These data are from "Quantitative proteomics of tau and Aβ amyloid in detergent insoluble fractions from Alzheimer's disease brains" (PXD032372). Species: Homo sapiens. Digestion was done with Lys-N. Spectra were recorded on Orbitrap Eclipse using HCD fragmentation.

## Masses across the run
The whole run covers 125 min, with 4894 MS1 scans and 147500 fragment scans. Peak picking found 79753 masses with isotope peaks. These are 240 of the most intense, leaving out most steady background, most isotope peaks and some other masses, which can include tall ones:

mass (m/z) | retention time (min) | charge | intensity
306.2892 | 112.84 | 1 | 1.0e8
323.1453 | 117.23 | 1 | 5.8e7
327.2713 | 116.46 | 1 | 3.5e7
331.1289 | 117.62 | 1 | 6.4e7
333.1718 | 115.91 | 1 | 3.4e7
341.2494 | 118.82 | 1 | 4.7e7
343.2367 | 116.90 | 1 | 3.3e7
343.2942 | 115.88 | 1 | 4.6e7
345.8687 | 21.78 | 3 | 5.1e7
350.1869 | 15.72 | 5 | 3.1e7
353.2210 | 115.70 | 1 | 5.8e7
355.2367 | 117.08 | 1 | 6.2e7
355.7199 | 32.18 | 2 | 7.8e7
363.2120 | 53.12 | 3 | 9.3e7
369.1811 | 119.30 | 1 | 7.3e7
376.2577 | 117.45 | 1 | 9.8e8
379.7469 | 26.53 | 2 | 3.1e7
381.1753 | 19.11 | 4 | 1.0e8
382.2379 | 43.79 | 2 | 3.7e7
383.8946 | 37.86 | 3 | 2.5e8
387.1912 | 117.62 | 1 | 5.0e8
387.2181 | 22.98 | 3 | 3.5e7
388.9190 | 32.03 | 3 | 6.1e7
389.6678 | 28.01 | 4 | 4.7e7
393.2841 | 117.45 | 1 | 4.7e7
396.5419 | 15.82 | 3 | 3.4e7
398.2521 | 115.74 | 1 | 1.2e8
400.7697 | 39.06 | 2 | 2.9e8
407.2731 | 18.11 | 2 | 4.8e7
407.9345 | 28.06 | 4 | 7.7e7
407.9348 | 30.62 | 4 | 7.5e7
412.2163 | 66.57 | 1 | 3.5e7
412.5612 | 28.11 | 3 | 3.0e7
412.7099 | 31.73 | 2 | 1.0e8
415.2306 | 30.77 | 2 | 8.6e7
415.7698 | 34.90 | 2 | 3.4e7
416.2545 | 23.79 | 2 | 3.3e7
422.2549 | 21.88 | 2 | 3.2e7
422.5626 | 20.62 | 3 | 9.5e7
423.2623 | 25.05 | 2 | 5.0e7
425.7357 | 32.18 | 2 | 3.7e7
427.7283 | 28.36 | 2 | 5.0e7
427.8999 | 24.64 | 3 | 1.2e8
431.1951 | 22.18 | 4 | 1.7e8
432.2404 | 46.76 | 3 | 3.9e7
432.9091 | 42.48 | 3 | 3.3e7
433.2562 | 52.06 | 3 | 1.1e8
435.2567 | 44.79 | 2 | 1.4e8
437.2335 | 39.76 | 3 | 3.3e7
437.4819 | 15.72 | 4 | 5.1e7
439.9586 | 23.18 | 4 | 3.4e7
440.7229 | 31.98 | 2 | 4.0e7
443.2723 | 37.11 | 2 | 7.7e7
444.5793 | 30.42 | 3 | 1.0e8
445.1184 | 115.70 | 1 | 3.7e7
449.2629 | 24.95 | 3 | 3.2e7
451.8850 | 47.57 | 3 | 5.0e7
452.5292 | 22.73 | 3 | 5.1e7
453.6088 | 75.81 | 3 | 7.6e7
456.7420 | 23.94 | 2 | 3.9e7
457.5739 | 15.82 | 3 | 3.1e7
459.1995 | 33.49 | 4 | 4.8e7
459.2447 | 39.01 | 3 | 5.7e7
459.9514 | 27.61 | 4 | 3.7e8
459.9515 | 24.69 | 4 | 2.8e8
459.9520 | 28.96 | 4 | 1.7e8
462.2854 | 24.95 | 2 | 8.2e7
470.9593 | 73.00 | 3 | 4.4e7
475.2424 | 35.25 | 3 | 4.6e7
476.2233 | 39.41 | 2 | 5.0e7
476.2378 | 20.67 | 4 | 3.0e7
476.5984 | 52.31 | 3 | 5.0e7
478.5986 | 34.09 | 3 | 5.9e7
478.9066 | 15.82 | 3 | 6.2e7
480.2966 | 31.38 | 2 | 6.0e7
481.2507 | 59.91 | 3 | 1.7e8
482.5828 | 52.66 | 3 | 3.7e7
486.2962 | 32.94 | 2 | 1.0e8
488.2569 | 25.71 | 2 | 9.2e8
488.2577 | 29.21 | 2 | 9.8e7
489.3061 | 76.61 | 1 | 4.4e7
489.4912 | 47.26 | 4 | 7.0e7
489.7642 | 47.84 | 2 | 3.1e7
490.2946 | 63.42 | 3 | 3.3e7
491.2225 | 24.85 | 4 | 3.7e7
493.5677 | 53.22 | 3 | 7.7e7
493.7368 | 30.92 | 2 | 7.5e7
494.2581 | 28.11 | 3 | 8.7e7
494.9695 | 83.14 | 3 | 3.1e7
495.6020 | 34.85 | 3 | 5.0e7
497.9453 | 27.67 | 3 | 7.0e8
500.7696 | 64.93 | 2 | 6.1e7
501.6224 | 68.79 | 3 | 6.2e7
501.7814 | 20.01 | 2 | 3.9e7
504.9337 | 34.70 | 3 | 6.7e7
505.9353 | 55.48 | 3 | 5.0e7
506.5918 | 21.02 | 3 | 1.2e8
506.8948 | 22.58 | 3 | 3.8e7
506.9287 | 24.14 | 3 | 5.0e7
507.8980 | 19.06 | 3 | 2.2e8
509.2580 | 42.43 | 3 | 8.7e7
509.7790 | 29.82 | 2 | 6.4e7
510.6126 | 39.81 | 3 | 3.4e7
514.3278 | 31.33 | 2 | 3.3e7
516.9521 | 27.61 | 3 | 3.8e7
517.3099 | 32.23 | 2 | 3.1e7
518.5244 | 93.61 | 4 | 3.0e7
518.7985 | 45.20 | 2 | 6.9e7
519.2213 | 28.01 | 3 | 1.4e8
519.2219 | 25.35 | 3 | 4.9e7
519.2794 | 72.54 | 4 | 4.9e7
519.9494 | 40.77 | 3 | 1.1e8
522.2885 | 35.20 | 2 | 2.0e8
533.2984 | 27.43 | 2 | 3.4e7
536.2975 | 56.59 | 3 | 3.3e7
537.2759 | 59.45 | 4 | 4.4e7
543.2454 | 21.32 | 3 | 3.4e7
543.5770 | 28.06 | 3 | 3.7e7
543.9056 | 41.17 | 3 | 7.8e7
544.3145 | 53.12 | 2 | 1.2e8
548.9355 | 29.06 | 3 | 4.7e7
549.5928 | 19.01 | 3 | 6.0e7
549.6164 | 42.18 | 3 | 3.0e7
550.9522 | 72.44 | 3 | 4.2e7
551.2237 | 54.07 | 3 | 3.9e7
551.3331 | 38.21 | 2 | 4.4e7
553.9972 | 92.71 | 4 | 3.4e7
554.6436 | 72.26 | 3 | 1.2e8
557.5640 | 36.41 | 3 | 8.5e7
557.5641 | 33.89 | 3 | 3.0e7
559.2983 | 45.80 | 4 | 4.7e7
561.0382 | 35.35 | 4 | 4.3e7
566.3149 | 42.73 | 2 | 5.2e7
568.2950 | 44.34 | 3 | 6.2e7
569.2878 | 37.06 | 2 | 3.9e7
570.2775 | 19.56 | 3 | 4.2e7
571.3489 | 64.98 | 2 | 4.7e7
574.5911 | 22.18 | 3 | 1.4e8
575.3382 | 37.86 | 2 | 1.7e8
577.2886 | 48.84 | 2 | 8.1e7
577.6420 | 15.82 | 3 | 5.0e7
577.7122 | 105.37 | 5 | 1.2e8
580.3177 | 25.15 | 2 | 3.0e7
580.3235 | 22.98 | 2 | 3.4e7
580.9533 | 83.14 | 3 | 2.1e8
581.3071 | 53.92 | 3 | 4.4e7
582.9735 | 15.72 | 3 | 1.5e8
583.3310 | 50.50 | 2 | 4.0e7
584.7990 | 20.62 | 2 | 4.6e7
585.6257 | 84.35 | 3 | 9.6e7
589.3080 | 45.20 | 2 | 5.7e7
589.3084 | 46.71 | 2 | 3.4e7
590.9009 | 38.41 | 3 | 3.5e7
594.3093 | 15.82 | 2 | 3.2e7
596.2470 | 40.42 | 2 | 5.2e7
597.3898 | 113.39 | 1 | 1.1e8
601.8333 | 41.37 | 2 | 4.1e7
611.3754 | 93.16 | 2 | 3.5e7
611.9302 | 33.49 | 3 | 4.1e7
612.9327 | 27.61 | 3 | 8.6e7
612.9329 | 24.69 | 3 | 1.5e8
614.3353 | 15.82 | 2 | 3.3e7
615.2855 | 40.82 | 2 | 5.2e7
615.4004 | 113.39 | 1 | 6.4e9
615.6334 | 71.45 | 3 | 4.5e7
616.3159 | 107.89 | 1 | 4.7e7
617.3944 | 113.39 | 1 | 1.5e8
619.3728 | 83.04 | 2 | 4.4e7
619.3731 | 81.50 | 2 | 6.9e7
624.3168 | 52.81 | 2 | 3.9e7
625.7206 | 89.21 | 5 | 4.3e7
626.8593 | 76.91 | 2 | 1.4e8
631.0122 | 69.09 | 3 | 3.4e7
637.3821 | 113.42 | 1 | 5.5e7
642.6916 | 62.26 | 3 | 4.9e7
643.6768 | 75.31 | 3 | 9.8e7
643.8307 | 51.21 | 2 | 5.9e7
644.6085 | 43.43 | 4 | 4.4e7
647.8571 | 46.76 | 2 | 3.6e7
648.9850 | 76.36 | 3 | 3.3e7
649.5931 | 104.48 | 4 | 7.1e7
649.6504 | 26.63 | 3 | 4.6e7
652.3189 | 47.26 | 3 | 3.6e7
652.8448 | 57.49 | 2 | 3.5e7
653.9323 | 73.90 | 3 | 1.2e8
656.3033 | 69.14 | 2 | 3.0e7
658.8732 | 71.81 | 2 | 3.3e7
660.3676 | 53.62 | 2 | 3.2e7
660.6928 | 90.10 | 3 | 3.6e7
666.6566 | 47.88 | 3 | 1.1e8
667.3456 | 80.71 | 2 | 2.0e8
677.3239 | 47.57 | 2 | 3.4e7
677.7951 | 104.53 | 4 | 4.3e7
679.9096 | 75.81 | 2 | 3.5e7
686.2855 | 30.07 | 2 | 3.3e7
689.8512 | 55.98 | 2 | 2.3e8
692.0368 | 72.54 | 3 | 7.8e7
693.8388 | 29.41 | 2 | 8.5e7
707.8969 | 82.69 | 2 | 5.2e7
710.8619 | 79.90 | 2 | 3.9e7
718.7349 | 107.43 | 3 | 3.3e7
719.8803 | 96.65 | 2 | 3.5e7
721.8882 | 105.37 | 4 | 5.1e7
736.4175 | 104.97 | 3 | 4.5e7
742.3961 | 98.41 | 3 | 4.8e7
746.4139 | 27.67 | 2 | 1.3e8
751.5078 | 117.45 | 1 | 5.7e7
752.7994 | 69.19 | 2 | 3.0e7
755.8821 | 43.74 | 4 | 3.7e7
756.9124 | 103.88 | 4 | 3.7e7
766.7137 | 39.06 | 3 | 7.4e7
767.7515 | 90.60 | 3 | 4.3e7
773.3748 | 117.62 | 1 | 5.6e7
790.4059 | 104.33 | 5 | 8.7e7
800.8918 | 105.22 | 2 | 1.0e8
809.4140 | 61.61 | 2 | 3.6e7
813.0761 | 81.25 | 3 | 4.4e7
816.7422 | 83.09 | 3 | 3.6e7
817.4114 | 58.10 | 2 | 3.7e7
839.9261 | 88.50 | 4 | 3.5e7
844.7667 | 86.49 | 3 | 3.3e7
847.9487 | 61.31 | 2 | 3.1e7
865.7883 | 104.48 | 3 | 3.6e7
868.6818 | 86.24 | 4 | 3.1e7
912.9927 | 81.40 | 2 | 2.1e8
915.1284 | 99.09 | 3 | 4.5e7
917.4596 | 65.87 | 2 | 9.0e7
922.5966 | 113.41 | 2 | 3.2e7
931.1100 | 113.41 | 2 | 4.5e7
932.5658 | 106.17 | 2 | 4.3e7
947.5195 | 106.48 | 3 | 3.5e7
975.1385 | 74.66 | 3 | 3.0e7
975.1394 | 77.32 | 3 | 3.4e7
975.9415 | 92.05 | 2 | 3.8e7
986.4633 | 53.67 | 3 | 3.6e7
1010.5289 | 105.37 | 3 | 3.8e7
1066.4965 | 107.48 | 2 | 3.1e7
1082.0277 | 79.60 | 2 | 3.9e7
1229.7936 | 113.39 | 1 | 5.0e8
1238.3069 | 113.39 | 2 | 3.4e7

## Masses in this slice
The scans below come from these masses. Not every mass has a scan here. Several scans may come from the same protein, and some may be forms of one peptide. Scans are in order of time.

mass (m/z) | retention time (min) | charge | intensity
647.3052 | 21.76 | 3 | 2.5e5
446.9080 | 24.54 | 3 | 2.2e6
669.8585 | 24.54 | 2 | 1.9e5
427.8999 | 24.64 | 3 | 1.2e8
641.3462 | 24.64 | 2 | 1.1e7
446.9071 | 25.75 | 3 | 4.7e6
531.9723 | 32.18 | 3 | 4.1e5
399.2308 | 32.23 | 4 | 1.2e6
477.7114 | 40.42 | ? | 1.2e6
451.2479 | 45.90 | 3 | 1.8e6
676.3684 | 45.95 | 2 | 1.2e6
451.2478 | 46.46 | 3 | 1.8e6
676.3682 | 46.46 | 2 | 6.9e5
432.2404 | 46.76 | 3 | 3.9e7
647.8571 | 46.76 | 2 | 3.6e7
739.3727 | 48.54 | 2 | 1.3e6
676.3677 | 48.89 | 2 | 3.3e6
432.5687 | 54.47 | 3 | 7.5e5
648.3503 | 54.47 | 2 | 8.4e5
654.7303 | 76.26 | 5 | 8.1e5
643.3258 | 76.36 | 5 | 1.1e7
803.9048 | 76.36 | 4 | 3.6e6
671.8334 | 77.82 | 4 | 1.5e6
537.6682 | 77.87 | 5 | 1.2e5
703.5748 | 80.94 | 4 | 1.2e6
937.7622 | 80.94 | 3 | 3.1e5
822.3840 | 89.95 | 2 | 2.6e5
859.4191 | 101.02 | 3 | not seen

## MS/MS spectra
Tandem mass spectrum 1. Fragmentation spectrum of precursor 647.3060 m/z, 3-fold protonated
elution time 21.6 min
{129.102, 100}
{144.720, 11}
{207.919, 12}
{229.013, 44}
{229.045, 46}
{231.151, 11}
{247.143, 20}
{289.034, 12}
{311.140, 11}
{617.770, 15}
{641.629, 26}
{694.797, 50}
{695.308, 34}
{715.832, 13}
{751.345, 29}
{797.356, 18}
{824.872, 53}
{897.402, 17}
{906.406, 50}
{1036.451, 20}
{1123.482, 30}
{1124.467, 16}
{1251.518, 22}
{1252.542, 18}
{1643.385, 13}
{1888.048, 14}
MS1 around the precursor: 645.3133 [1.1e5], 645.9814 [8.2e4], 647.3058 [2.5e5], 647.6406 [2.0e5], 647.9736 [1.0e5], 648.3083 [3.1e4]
Sequence: KYFLHQSHEEREHAE (almost certain)
From: Ferritin heavy chain (FTH1, P02794)
Ion assignments: 311.140 YF internal | 617.770 y10-17^2+ | 641.629 prec-17^3+ | 694.797 y11^2+ | 751.345 y12^2+ | 824.872 y13^2+ | 897.402 y14-18^2+ | 906.406 y14^2+ | 1036.451 y8 | 1123.482 y9 | 1251.518 y10

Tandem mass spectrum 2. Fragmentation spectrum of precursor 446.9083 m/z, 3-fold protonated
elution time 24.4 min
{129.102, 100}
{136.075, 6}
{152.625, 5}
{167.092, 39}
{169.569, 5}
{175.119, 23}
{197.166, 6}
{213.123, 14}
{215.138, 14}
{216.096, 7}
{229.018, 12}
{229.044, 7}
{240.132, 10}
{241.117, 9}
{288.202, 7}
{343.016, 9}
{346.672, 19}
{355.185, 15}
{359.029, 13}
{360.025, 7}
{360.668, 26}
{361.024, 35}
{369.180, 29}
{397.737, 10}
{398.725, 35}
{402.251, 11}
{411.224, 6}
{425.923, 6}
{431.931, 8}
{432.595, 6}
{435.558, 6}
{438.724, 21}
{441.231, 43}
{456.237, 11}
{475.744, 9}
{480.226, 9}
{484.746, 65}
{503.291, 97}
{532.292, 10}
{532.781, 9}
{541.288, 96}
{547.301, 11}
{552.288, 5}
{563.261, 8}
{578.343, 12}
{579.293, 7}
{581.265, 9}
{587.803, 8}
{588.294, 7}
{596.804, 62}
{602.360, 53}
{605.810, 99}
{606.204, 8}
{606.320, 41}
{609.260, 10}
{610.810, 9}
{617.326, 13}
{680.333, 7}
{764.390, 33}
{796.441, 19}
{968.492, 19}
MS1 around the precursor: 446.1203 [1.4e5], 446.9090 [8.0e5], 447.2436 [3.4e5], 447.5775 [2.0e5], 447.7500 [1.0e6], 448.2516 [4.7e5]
Sequence: KELGDH[Carbamidomethyl]VTNLR (highly likely)
From: Ferritin heavy chain (FTH1, P02794)
Ion assignments: 175.119 y1 | 216.096 TN internal | 240.132 b2-18 | 241.117 b2-17 | 288.202 y2 | 360.668 b6-17^2+ | 369.180 b6^2+ | 398.725 y6^2+ | 411.224 b4-17 | 441.231 prec-17^3+ | 456.237 y7^2+ | 475.744 y8-18^2+ | 484.746 y8^2+ | 503.291 y4 | 532.292 y9-18^2+ | 532.781 y9-17^2+ | 541.288 y9^2+ | 596.804 y10-18^2+ | 602.360 y5 | 605.810 y10^2+ | 796.441 y6 | 968.492 y8

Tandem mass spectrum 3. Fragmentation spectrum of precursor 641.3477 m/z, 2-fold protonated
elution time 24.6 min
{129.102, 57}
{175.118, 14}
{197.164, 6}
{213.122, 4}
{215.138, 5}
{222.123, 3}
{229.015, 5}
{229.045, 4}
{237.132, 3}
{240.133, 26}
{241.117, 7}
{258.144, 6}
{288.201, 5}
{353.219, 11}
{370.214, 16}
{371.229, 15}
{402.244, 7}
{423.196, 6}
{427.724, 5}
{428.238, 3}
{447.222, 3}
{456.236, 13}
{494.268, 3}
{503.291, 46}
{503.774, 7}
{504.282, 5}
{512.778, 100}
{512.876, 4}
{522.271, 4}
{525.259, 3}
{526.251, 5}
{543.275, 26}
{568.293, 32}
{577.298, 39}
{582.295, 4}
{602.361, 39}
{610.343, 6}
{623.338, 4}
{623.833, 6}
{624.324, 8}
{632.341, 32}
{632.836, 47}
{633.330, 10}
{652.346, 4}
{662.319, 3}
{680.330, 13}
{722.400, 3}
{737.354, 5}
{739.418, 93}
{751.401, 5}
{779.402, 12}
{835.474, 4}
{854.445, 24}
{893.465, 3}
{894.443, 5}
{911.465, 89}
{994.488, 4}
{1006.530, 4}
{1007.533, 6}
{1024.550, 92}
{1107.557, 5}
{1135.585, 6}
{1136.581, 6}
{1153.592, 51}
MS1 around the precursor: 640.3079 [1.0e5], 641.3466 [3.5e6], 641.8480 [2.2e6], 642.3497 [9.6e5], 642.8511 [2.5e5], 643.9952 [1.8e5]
Compared with scan 2, this peptide measures about 57.02 Da lighter. The peaks in common include that scan's y1, y2, y4 and y5. Shifted by that mass, divided by the ion's charge: that scan's y6 to 739.418, y6^2+ to 370.214, y7^2+ to 427.724, y8 to 911.465, y8^2+ to 456.236.
Sequence: KELGDHVTNLR (almost certain)
From: Ferritin heavy chain (FTH1, P02794)
Ion assignments: 175.118 y1 | 237.132 HV internal | 240.133 b2-18 | 241.117 b2-17 | 258.144 b2 | 288.201 y2 | 353.219 b3-18 | 370.214 y6^2+ | 371.229 b3 | 402.244 y3 | 423.196 LGDH internal | 427.724 y7^2+ | 456.236 y8^2+ | 503.291 y4 | 503.774 y9-18^2+ | 512.778 y9^2+ | 525.259 b5-18 | 526.251 b5-17 | 543.275 b5 | 568.293 y10-18^2+ | 577.298 y10^2+ | 602.361 y5 | 632.341 prec-18^2+ | 632.836 prec-17^2+ | 662.319 b6-18 | 680.330 b6 | 739.418 y6 | 751.401 a7 | 779.402 b7 | 854.445 y7 | 894.443 y8-17 | 911.465 y8 | 994.488 b9 | 1006.530 y9-18 | 1024.550 y9 | 1135.585 y10-18 | 1136.581 y10-18 isotope | 1153.592 y10

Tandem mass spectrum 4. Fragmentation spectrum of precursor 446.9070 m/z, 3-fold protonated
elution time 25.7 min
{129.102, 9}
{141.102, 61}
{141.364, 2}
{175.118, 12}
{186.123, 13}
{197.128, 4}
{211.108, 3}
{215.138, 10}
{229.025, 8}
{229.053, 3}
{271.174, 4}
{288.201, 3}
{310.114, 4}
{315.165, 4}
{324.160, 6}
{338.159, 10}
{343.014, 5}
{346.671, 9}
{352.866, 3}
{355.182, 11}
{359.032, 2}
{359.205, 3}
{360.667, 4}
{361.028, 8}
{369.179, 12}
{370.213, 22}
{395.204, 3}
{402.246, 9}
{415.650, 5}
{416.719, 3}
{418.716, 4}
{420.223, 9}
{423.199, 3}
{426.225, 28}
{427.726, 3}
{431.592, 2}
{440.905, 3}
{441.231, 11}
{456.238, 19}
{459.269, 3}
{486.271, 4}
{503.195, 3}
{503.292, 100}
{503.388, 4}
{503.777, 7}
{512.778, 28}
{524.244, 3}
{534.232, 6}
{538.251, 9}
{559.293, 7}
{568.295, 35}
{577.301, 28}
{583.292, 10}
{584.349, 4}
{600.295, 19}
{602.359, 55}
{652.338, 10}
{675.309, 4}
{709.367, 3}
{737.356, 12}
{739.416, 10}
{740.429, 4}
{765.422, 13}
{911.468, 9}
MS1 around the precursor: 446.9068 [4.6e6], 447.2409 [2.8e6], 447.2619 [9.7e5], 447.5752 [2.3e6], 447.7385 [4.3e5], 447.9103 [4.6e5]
Sequence: K[Carbamidomethyl]ELGDHVTNLR (about even) / [Carbamidomethyl]-KELGDHVTNLR (about even)
The fragments leave the site open.
From: Ferritin heavy chain (FTH1, P02794)
Ion assignments (first sequence): 175.118 y1 | 271.174 y2-17 | 288.201 y2 | 310.114 GDH internal | 315.165 b2 | 360.667 b6-17^2+ | 369.179 b6^2+ | 370.213 y6^2+ | 402.246 y3 | 418.716 b7^2+ | 423.199 LGDH internal | 427.726 y7^2+ | 440.905 prec-18^3+ | 441.231 prec-17^3+ | 456.238 y8^2+ | 486.271 y4-17 | 503.292 y4 | 503.777 y9-18^2+ | 512.778 y9^2+ | 568.295 y10-18^2+ | 577.301 y10^2+ | 584.349 y5-18 | 600.295 b5 | 602.359 y5 | 737.356 b6 | 739.416 y6 | 911.468 y8

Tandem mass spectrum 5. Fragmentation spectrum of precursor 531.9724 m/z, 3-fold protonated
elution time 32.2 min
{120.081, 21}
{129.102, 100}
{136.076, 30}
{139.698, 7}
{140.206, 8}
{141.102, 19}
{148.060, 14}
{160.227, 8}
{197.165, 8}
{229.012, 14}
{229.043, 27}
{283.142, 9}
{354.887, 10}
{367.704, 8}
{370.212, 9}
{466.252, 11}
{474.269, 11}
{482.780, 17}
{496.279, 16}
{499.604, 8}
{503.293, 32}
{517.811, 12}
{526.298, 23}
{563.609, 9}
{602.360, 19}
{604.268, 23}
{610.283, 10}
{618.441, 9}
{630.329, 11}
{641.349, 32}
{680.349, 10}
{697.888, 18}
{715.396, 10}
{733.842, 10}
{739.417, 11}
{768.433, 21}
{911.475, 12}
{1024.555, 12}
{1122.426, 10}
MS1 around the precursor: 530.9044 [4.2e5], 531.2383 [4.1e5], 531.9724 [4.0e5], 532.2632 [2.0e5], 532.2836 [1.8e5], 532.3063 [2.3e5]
Against scan 3, the neutral mass is about 312.21 Da heavier. Recurring here: scan 3's y4, y5, y6, y6^2+, y8 and y9.
Sequence: KAIKELGDHVTNLR (almost certain)
From: Ferritin heavy chain (FTH1, P02794)
Ion assignments: 370.212 y6^2+ | 503.293 y4 | 526.298 prec-17^3+ | 602.360 y5 | 641.349 y11^2+ | 697.888 y12^2+ | 739.417 y6 | 911.475 y8 | 1024.555 y9

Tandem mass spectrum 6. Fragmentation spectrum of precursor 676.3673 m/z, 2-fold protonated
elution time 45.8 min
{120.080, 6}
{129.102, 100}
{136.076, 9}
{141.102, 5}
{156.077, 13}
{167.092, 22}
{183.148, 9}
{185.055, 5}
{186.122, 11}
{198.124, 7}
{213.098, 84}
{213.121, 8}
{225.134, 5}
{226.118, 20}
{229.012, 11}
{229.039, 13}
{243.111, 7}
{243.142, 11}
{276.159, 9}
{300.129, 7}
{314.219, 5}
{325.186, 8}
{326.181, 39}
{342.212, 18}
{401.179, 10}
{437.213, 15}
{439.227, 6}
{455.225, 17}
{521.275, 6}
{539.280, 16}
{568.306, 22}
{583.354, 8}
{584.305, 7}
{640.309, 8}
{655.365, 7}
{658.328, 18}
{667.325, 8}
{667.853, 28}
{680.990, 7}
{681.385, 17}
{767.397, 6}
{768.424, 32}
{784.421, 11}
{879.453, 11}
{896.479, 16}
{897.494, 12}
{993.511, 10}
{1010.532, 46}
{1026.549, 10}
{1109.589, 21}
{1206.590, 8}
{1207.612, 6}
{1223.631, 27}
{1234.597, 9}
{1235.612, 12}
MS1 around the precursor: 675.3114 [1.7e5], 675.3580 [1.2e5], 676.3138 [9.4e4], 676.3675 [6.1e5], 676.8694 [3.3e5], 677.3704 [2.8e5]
Sequence: KNVNQSLLELH[Carbamidomethyl] (more likely than not)
From: Ferritin heavy chain (FTH1, P02794) (or a close relative), if the peptide is right
Ion assignments: 213.098 y1 | 225.134 b2-18 | 226.118 b2-17 | 243.142 b2 | 314.219 a3 | 325.186 b3-17 | 326.181 y2 | 342.212 b3 | 437.213 y3-18 | 439.227 b4-17 | 455.225 y3 | 568.306 y4 | 584.305 b5 | 667.853 prec-17^2+ | 681.385 y5 | 767.397 b7-17 | 768.424 y6 | 784.421 b7 | 879.453 y7-17 | 896.479 y7 | 897.494 b8 | 993.511 y8-17 | 1010.532 y8 | 1026.549 b9 | 1109.589 y9 | 1206.590 y10-17 | 1223.631 y10

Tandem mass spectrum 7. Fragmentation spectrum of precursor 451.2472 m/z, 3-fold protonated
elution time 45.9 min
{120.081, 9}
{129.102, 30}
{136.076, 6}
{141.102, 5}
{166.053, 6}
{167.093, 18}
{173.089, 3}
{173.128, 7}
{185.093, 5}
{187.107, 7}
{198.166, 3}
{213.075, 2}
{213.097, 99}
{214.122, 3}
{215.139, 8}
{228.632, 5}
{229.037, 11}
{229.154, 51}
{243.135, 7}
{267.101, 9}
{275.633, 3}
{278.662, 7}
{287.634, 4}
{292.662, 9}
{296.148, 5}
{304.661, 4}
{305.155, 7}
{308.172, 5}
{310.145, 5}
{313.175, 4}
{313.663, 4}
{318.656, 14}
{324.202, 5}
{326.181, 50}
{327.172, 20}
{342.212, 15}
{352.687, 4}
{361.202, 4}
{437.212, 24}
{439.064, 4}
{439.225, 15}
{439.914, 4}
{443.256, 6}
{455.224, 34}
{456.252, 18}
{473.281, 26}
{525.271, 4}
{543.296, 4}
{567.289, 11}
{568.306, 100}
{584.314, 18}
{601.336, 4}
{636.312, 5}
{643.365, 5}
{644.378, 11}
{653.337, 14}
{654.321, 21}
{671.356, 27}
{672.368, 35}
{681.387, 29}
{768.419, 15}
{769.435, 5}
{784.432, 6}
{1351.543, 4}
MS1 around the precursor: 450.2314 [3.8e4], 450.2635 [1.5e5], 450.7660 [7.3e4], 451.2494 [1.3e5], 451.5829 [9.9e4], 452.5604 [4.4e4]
Sequence: KNVNQSLLELH[Carbamidomethyl] (highly likely)
From: Ferritin heavy chain (FTH1, P02794) (or a close relative)
Ion assignments: 213.097 y1 | 215.139 LE-28 internal | 228.632 b4^2+ | 243.135 LE internal | 292.662 b5^2+ | 308.172 y2-18 | 324.202 b3-18 | 326.181 y2 | 327.172 b6-18^2+ | 342.212 b3 | 437.212 y3-18 | 439.225 b4-17 | 455.224 y3 | 456.252 b4 | 567.289 b5-17 | 568.306 y4 | 584.314 b5 | 653.337 b6-18 | 654.321 b6-17 | 671.356 b6 | 681.387 y5 | 768.419 y6 | 784.432 b7

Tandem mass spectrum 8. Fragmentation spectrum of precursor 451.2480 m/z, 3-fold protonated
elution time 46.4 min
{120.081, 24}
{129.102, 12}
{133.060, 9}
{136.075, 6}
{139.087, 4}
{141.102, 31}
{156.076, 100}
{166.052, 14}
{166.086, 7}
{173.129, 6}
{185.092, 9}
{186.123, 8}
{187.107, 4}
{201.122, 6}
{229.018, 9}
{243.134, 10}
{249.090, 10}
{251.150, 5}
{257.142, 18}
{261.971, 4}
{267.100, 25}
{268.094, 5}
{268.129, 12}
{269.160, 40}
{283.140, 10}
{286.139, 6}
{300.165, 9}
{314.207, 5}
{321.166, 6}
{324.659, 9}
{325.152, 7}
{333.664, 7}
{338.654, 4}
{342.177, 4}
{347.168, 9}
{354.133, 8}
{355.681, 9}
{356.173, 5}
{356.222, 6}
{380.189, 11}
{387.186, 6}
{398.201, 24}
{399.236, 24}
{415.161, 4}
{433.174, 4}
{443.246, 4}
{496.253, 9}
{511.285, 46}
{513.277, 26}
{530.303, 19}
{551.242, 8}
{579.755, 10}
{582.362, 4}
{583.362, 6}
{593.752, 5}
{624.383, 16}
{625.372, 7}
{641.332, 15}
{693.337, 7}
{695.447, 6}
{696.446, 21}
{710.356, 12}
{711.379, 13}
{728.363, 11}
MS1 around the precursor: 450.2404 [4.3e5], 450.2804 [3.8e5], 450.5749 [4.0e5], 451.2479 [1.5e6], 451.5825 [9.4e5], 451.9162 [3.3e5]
Sequence: [Carbamidomethyl]-KNVNQSLLELH (more likely than not) / K[Carbamidomethyl]NVNQSLLELH (less likely)
The fragments leave the site open.
From: Ferritin heavy chain (FTH1, P02794) (or a close relative)
Ion assignments (first sequence): 156.076 y1 | 173.129 SL-28 internal | 186.123 b1 | 201.122 SL internal | 243.134 LE internal | 251.150 y2-18 | 257.142 b4^2+ | 269.160 y2 | 283.140 b2-17 | 300.165 b2 | 314.207 SLL internal | 342.177 VNQ internal | 355.681 b6-18^2+ | 356.173 b6-17^2+ | 380.189 y3-18 | 398.201 y3 | 399.236 b3 | 443.246 SLLE internal | 496.253 b4-17 | 511.285 y4 | 513.277 b4 | 641.332 b5 | 710.356 b6-18 | 728.363 b6

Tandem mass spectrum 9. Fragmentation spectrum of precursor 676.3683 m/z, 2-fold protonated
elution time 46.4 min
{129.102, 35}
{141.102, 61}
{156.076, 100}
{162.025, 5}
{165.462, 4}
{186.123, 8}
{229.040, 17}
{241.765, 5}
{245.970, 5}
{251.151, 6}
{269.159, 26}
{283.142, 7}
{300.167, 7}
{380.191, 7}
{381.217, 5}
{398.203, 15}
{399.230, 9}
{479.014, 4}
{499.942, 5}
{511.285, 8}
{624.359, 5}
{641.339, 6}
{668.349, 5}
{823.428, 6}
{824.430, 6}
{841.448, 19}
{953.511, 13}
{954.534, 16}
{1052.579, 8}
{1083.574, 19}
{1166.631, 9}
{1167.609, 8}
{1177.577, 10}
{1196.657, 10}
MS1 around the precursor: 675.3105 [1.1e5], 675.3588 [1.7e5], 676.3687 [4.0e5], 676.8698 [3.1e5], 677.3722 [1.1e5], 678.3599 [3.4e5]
Sequence: [Carbamidomethyl]-KNVNQSLLELH (more likely than not) / K[Carbamidomethyl]NVNQSLLELH (less likely)
The fragments leave the site open.
From: Ferritin heavy chain (FTH1, P02794) (or a close relative)
Ion assignments (first sequence): 156.076 y1 | 186.123 b1 | 251.151 y2-18 | 269.159 y2 | 283.142 b2-17 | 300.167 b2 | 380.191 y3-18 | 398.203 y3 | 399.230 b3 | 511.285 y4 | 641.339 b5 | 823.428 b7-18 | 824.430 b7-17 | 841.448 b7 | 953.511 y8 | 954.534 b8 | 1052.579 y9 | 1083.574 b9 | 1166.631 y10 | 1196.657 b10

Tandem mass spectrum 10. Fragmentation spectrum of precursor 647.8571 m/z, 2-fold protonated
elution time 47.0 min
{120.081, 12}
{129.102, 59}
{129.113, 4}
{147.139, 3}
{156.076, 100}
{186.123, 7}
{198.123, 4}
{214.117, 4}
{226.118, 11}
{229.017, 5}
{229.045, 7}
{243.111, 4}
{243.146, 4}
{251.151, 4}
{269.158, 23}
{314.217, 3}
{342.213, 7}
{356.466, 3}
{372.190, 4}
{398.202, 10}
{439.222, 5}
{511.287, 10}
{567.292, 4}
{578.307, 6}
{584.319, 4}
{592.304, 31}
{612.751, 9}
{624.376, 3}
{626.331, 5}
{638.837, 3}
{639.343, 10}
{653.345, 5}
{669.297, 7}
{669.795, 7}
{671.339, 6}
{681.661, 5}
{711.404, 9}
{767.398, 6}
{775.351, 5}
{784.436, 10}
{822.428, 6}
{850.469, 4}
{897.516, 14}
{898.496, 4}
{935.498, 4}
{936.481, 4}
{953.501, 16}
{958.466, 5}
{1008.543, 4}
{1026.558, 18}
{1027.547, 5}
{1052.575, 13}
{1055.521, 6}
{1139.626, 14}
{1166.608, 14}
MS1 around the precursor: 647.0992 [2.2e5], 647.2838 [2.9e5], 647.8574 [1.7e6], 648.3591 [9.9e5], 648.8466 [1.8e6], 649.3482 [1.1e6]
Relative to scan 7, the neutral mass is about 57.02 Da lighter. Recurring here: that scan's b3, b5 and b7. Shifted by that mass: scan 7's y1 to 156.076, y2 to 269.158, y3 to 398.202, y4 to 511.287, y5 to 624.376.
Sequence: KNVNQSLLELH (almost certain)
From: Ferritin heavy chain (FTH1, P02794) (or a close relative)
Ion assignments: 156.076 y1 | 186.123 NV-28 internal | 214.117 NV internal | 226.118 b2-17 | 243.146 b2 | 251.151 y2-18 | 269.158 y2 | 314.217 a3 | 342.213 b3 | 398.202 y3 | 439.222 b4-17 | 511.287 y4 | 567.292 b5-17 | 584.319 b5 | 624.376 y5 | 639.343 prec-17^2+ | 653.345 b6-18 | 671.339 b6 | 711.404 y6 | 767.398 b7-17 | 784.436 b7 | 822.428 y7-17 | 897.516 b8 | 935.498 y8-18 | 936.481 y8-17 | 953.501 y8 | 1008.543 b9-18 | 1026.558 b9 | 1052.575 y9 | 1139.626 b10 | 1166.608 y10

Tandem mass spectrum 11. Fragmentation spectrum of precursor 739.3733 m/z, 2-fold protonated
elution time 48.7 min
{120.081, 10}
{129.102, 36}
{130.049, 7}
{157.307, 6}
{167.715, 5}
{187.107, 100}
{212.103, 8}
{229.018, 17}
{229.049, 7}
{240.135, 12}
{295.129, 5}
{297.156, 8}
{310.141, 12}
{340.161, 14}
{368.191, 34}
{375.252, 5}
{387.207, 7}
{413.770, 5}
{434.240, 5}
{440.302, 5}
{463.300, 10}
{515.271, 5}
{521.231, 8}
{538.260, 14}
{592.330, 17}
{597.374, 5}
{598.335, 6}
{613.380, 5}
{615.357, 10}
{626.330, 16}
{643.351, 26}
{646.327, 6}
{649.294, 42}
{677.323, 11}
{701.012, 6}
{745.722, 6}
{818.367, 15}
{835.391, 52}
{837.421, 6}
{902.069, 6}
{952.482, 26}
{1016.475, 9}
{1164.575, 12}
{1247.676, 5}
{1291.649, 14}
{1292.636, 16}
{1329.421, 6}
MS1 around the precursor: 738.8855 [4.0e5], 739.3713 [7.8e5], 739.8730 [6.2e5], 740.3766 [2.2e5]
Sequence: KFPAAQPPDPNQPA (about even)
From: Dematin (DMTN, Q08495), if the peptide is right
Ion assignments: 120.081 Imm-F | 187.107 y2 | 212.103 PN internal | 240.135 PAA internal | 297.156 y3-18 | 310.141 PPD internal | 340.161 PNQ internal | 368.191 PAAQ internal | 521.231 PPDPN internal | 615.357 a6 | 626.330 b6-17 | 643.351 b6 | 646.327 b12^2+ | 649.294 PPDPNQ internal | 818.367 y8-17 | 835.391 y8 | 952.482 b9 | 1016.475 y10-18 | 1291.649 b12

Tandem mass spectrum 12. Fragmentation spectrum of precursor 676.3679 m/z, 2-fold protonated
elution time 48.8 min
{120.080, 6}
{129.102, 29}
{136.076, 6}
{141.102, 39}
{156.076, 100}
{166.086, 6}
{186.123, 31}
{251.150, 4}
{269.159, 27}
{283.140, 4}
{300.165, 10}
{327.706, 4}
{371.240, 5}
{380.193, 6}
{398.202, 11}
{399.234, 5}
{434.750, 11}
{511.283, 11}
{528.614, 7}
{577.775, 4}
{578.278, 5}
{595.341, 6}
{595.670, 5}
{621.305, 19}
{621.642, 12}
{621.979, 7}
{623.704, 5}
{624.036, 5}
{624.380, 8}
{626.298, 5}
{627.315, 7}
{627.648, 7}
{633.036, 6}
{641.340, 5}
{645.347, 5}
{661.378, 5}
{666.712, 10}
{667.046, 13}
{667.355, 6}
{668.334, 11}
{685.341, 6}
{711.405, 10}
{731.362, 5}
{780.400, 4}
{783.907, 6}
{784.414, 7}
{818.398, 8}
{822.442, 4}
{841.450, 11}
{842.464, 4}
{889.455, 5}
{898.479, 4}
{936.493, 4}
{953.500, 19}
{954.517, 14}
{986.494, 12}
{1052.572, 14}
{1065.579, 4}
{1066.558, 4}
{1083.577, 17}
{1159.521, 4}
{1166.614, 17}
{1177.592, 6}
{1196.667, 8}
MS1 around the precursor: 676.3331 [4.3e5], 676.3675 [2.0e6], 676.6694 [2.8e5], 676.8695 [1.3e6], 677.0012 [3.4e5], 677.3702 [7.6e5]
Compared with scan 10, this peptide measures about 57.02 Da heavier. Shared peaks include scan 10's y1, y2, y3, y4, y6, y8, y9 and y10. Shifted by that mass: scan 10's b2 to 300.165, b3 to 399.234, b5 to 641.340, b7 to 841.450, b9 to 1083.577.
Sequence: [Carbamidomethyl]-KNVNQSLLELH (more likely than not) / K[Carbamidomethyl]NVNQSLLELH (less likely)
The fragments leave the site open.
From: Ferritin heavy chain (FTH1, P02794) (or a close relative)
Ion assignments (first sequence): 156.076 y1 | 186.123 b1 | 251.150 y2-18 | 269.159 y2 | 283.140 b2-17 | 300.165 b2 | 371.240 a3 | 380.193 y3-18 | 398.202 y3 | 399.234 b3 | 511.283 y4 | 641.340 b5 | 667.355 prec-18^2+ | 711.405 y6 | 822.442 y7-17 | 841.450 b7 | 953.500 y8 | 1052.572 y9 | 1065.579 b9-18 | 1066.558 b9-17 | 1083.577 b9 | 1166.614 y10 | 1196.667 b10

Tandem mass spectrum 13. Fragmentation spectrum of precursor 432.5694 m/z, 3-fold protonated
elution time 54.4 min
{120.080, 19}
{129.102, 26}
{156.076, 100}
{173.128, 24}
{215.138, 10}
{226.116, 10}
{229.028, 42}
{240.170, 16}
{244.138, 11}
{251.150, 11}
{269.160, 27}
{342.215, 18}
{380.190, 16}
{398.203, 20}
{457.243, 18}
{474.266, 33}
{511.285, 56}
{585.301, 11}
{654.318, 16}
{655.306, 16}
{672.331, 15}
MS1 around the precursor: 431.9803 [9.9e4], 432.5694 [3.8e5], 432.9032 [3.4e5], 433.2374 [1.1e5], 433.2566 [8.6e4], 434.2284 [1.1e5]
Relative to scan 10, this peptide measures about 0.99 Da heavier. The peaks in common include scan 10's b3, y1, y2, y3 and y4. Shifted by that mass: scan 10's b5 to 585.301, b6 to 672.331.
Sequence: KNVN[Deamidated]QSLLELH (highly likely) / KN[Deamidated]VNQSLLELH (less likely)
The fragments leave the site open.
From: Ferritin heavy chain (FTH1, P02794) (or a close relative)
Ion assignments (first sequence): 156.076 y1 | 226.116 b2-17 | 251.150 y2-18 | 269.160 y2 | 342.215 b3 | 380.190 y3-18 | 398.203 y3 | 457.243 b4 | 511.285 y4 | 585.301 b5 | 654.318 b6-18 | 655.306 b6-17 | 672.331 b6

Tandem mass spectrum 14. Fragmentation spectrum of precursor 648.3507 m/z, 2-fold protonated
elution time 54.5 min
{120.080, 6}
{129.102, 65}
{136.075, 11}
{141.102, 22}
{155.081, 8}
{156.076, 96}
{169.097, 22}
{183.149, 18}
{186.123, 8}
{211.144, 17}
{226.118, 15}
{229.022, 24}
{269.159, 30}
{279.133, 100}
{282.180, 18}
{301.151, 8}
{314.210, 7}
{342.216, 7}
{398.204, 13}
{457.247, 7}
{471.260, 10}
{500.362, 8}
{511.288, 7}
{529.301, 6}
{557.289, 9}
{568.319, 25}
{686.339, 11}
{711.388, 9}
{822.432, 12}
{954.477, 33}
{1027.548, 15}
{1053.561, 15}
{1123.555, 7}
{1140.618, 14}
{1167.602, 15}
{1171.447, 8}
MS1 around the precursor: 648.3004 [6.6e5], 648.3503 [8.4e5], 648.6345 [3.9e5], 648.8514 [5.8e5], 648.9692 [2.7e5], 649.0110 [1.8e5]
The same neutral mass as scan 13, in a different charge state and at about the same time. Shared peaks include that scan's b3, b4, y1, y2, y3 and y4.
Sequence: KNVN[Deamidated]QSLLELH (highly likely)
From: Ferritin heavy chain (FTH1, P02794) (or a close relative)
Ion assignments: 156.076 y1 | 226.118 b2-17 | 269.159 y2 | 314.210 SLL internal | 342.216 b3 | 398.204 y3 | 457.247 b4 | 511.288 y4 | 822.432 y7-17 | 954.477 y8 | 1027.548 b9 | 1053.561 y9 | 1140.618 b10 | 1167.602 y10

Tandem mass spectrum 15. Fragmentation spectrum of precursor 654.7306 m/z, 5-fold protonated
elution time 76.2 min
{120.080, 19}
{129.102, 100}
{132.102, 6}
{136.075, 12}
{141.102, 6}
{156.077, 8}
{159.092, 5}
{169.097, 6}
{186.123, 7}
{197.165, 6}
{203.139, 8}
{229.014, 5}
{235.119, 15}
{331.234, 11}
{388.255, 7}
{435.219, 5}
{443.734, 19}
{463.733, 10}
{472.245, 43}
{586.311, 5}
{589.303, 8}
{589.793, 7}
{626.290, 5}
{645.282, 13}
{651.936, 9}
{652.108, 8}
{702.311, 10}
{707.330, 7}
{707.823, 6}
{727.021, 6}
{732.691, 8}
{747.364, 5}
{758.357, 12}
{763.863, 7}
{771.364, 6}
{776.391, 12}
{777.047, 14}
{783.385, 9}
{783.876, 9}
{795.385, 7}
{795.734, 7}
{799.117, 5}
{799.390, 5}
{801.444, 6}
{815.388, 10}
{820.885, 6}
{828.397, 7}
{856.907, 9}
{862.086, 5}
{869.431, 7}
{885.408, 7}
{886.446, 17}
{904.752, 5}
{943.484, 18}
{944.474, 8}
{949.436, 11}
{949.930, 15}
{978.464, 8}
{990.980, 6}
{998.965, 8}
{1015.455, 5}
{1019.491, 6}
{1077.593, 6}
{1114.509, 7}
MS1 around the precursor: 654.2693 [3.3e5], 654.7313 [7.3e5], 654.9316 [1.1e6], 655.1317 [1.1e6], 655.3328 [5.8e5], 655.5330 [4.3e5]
Sequence: no peptide assigned

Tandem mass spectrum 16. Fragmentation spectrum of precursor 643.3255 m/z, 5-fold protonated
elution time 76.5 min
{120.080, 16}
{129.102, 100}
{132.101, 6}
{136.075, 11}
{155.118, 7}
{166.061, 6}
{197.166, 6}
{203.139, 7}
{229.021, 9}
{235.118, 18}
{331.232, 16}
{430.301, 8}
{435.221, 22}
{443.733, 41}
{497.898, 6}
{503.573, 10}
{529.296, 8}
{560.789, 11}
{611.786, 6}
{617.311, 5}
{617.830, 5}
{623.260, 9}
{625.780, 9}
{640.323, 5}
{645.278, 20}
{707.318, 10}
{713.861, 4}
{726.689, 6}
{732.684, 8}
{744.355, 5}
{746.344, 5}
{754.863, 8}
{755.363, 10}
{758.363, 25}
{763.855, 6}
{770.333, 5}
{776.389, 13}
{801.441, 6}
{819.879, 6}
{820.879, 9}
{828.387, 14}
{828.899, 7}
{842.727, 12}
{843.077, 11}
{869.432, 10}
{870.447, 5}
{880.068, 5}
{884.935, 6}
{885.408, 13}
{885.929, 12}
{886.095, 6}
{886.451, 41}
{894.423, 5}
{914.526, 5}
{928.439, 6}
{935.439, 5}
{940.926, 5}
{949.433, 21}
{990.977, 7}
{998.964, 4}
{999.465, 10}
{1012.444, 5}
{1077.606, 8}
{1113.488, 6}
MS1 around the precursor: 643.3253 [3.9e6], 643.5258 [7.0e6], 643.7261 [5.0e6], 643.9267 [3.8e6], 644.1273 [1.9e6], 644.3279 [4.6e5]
Sequence: KLATDKNDPHLC[Carbamidomethyl]DFIETHYLNEQVKAI (almost certain)
From: Ferritin heavy chain (FTH1, P02794)
Ion assignments: 120.080 Imm-F | 132.101 y1 | 136.075 Imm-Y | 203.139 y2 | 235.118 PH internal | 331.232 y3 | 430.301 y4 | 435.221 b8-17^2+ | 443.733 b8^2+ | 503.573 b13^3+ | 529.296 b5 | 560.789 b10^2+ | 623.260 PHLC[Carbamidomethyl]D internal | 713.861 y12-18^2+ | 746.344 b13-17^2+ | 754.863 b13^2+ | 755.363 b13^2+ isotope | 776.389 y19^3+ | 801.441 y7 | 819.879 b14-17^2+ | 828.387 b14^2+ | 842.727 b21^3+ | 869.432 b8-17 | 884.935 b15^2+ | 886.451 b8 | 914.526 y8 | 928.439 b23^3+ | 990.977 b17-18^2+

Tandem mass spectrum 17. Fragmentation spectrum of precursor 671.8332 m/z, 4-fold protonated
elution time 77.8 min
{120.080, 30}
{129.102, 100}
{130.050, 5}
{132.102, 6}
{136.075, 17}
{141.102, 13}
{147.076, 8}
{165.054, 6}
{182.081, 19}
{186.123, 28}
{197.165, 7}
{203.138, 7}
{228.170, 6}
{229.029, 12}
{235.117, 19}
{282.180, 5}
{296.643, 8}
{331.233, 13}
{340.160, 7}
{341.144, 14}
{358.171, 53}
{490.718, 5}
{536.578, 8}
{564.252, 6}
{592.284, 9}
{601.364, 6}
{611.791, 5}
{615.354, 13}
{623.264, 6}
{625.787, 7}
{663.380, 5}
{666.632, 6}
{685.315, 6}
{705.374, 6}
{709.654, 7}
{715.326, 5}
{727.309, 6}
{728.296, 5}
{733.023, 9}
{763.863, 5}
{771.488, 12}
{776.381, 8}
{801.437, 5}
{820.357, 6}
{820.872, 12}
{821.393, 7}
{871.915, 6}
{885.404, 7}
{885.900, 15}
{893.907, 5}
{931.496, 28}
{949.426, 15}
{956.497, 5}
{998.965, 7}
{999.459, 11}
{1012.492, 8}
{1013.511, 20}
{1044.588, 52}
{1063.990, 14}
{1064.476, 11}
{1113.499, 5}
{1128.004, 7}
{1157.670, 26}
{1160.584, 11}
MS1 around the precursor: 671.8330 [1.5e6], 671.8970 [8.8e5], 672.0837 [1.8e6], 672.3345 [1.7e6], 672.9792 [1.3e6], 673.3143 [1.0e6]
Compared with scan 16, this peptide measures about 528.29 Da lighter. The peaks in common include that scan's y1, y2, y3, y7 and y19^3+. Shifted by that mass, divided by the ion's charge: that scan's b8 to 358.171 (b3 here), b10^2+ to 296.643 (b5^2+ here), b13^2+ to 490.718 (b8^2+ here), b14^2+ to 564.252 (b9^2+ here), b21^3+ to 666.632 (b16^3+ here).
Sequence: KNDPHLC[Carbamidomethyl]DFIETHYLNEQVKAI (almost certain)
From: Ferritin heavy chain (FTH1, P02794)
Ion assignments: 120.080 Imm-F | 132.102 y1 | 136.075 Imm-Y | 203.138 y2 | 296.643 b5^2+ | 331.233 y3 | 340.160 b3-18 | 341.144 b3-17 | 358.171 b3 | 490.718 b8^2+ | 536.578 b13^3+ | 564.252 b9^2+ | 592.284 b5 | 611.791 b10-18^2+ | 666.632 b16^3+ | 685.315 b11^2+ | 705.374 b6 | 709.654 b17^3+ | 776.381 y19^3+ | 801.437 y7 | 885.900 b14^2+ | 999.459 b16^2+ | 1063.990 b17^2+ | 1128.004 b18^2+

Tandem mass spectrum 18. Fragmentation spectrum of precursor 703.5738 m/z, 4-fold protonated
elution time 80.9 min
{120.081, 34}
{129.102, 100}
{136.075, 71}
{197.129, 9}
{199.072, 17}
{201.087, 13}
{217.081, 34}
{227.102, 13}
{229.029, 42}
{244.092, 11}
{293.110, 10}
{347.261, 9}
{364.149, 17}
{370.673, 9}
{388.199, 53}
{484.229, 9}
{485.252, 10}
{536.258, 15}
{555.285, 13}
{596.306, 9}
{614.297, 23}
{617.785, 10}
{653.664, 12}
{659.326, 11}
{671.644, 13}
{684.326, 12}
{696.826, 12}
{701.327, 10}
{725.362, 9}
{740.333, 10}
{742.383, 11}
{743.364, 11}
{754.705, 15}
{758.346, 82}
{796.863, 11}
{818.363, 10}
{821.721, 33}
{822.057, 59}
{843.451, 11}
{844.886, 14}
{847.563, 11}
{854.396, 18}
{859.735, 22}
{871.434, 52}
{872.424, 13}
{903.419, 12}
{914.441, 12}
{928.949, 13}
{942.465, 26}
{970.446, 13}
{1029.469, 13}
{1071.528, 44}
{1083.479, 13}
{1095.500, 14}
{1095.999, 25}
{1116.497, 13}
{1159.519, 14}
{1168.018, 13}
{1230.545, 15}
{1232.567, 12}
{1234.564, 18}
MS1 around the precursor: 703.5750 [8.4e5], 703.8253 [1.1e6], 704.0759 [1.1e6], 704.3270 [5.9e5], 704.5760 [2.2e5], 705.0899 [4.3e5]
Sequence: KMGAPESGLAEYLFDKHTLGDSDNES (highly likely)
From: Ferritin heavy chain (FTH1, P02794)
Ion assignments: 120.081 Imm-F | 136.075 Imm-Y | 201.087 AE internal | 217.081 y2-18 | 227.102 PE internal | 244.092 NE internal | 293.110 EY internal | 364.149 AEY internal | 370.673 b8-18^2+ | 388.199 b4 | 485.252 b5 | 536.258 b11^2+ | 614.297 b6 | 617.785 b12^2+ | 659.326 b18^3+ | 701.327 b7 | 740.333 b8-18 | 758.346 b8 | 796.863 b15-17^2+ | 821.721 b23^3+ | 822.057 b23^3+ isotope | 854.396 b9-17 | 859.735 b24^3+ | 871.434 b9 | 928.949 b17-18^2+ | 942.465 b10 | 1071.528 b11 | 1234.564 b12

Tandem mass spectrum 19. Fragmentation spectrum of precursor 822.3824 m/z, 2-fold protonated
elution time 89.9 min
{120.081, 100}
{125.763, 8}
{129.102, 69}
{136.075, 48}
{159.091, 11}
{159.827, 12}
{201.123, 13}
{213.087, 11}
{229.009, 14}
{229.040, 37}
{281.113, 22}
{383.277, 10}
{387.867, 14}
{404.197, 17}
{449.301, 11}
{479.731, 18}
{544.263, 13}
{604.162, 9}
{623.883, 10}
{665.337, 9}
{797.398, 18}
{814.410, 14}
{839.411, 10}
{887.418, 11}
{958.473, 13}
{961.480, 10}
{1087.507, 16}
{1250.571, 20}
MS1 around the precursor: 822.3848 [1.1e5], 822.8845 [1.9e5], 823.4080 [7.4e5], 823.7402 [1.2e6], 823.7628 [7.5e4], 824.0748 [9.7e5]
Sequence: KM[Oxidation]GAPESGLAEYLFD (highly likely)
From: Ferritin heavy chain (FTH1, P02794)
Ion assignments: 120.081 Imm-F | 136.075 Imm-Y | 281.113 y2 | 404.197 b4 | 479.731 b10^2+ | 544.263 b11^2+ | 887.418 b9 | 958.473 b10 | 1087.507 b11 | 1250.571 b12

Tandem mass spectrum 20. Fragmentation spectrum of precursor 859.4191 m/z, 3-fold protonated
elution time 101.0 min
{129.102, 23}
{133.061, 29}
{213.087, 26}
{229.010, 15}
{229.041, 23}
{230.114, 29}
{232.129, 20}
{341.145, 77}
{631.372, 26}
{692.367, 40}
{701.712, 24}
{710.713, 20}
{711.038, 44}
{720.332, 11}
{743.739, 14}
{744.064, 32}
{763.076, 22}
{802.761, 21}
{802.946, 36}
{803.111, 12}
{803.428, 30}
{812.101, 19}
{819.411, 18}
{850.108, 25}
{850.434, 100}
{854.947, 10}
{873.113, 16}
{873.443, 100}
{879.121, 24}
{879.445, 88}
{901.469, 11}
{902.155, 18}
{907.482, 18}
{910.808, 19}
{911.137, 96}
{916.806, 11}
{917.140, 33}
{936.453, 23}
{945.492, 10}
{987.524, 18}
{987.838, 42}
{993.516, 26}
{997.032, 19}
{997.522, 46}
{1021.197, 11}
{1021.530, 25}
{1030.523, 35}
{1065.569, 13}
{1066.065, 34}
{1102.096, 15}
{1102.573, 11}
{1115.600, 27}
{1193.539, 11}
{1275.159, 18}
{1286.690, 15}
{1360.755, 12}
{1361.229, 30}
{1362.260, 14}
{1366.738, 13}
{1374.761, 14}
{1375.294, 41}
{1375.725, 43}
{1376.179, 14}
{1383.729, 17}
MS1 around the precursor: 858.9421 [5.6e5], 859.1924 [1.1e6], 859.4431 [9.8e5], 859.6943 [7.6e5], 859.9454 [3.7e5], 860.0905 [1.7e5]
Sequence: KIETDYWPC[Carbamidomethyl]PPSLAVVETEWR (highly likely)
From: Dematin (DMTN, Q08495)
Ion assignments: 692.367 y12^2+ | 720.332 y5 | 819.411 y6 | 879.445 b15^2+ | 936.453 b7 | 1102.573 y9 | 1193.539 b9 | 1286.690 y11 | 1383.729 y12

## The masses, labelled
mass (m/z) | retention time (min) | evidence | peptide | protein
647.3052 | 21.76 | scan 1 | KYFLHQSHEEREHAE | FTH1
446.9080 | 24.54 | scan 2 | KELGDH[Carbamidomethyl]VTNLR | FTH1
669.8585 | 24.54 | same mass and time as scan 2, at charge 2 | KELGDH[Carbamidomethyl]VTNLR | FTH1
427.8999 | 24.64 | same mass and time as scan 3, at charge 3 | KELGDHVTNLR | FTH1
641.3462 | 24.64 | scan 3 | KELGDHVTNLR | FTH1
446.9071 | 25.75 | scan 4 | K[Carbamidomethyl]ELGDHVTNLR (site uncertain) | FTH1
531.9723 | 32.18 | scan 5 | KAIKELGDHVTNLR | FTH1
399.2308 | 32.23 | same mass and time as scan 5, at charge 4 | KAIKELGDHVTNLR | FTH1
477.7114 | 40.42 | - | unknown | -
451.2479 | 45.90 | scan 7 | KNVNQSLLELH[Carbamidomethyl] | FTH1 (or a close relative)
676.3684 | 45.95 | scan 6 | KNVNQSLLELH[Carbamidomethyl] (uncertain) | FTH1 (or a close relative), if the peptide is right
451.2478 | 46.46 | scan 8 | [Carbamidomethyl]-KNVNQSLLELH (site uncertain) | FTH1 (or a close relative)
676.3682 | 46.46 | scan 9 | [Carbamidomethyl]-KNVNQSLLELH (site uncertain) | FTH1 (or a close relative)
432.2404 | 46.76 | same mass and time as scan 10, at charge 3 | KNVNQSLLELH | FTH1 (or a close relative)
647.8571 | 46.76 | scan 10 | KNVNQSLLELH | FTH1 (or a close relative)
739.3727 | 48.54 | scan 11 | KFPAAQPPDPNQPA (uncertain) | DMTN, if the peptide is right
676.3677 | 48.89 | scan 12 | [Carbamidomethyl]-KNVNQSLLELH (site uncertain) | FTH1 (or a close relative)
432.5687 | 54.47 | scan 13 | KNVN[Deamidated]QSLLELH (site uncertain) | FTH1 (or a close relative)
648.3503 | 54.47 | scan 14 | KNVN[Deamidated]QSLLELH | FTH1 (or a close relative)
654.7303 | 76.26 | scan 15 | unknown | -
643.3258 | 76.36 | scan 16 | KLATDKNDPHLC[Carbamidomethyl]DFIETHYLNEQVKAI | FTH1
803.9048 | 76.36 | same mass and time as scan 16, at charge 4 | KLATDKNDPHLC[Carbamidomethyl]DFIETHYLNEQVKAI | FTH1
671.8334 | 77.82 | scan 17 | KNDPHLC[Carbamidomethyl]DFIETHYLNEQVKAI | FTH1
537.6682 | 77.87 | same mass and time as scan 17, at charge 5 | KNDPHLC[Carbamidomethyl]DFIETHYLNEQVKAI | FTH1
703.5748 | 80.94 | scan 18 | KMGAPESGLAEYLFDKHTLGDSDNES | FTH1
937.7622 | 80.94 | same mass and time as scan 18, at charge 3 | KMGAPESGLAEYLFDKHTLGDSDNES | FTH1
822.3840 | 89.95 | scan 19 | KM[Oxidation]GAPESGLAEYLFD | FTH1
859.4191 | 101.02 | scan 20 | KIETDYWPC[Carbamidomethyl]PPSLAVVETEWR | DMTN

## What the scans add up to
- Scans 1, 2, 3, 4, 5, 7, 8, 9, 10, 12, 13, 14, 16, 17, 18 and 19: 8 peptides of Ferritin heavy chain (FTH1, P02794). These scans cover residues 54-68 and 109-183 of its 183 residues. 1 of the peptides could also come from a close relative. Scan 6 may belong here too.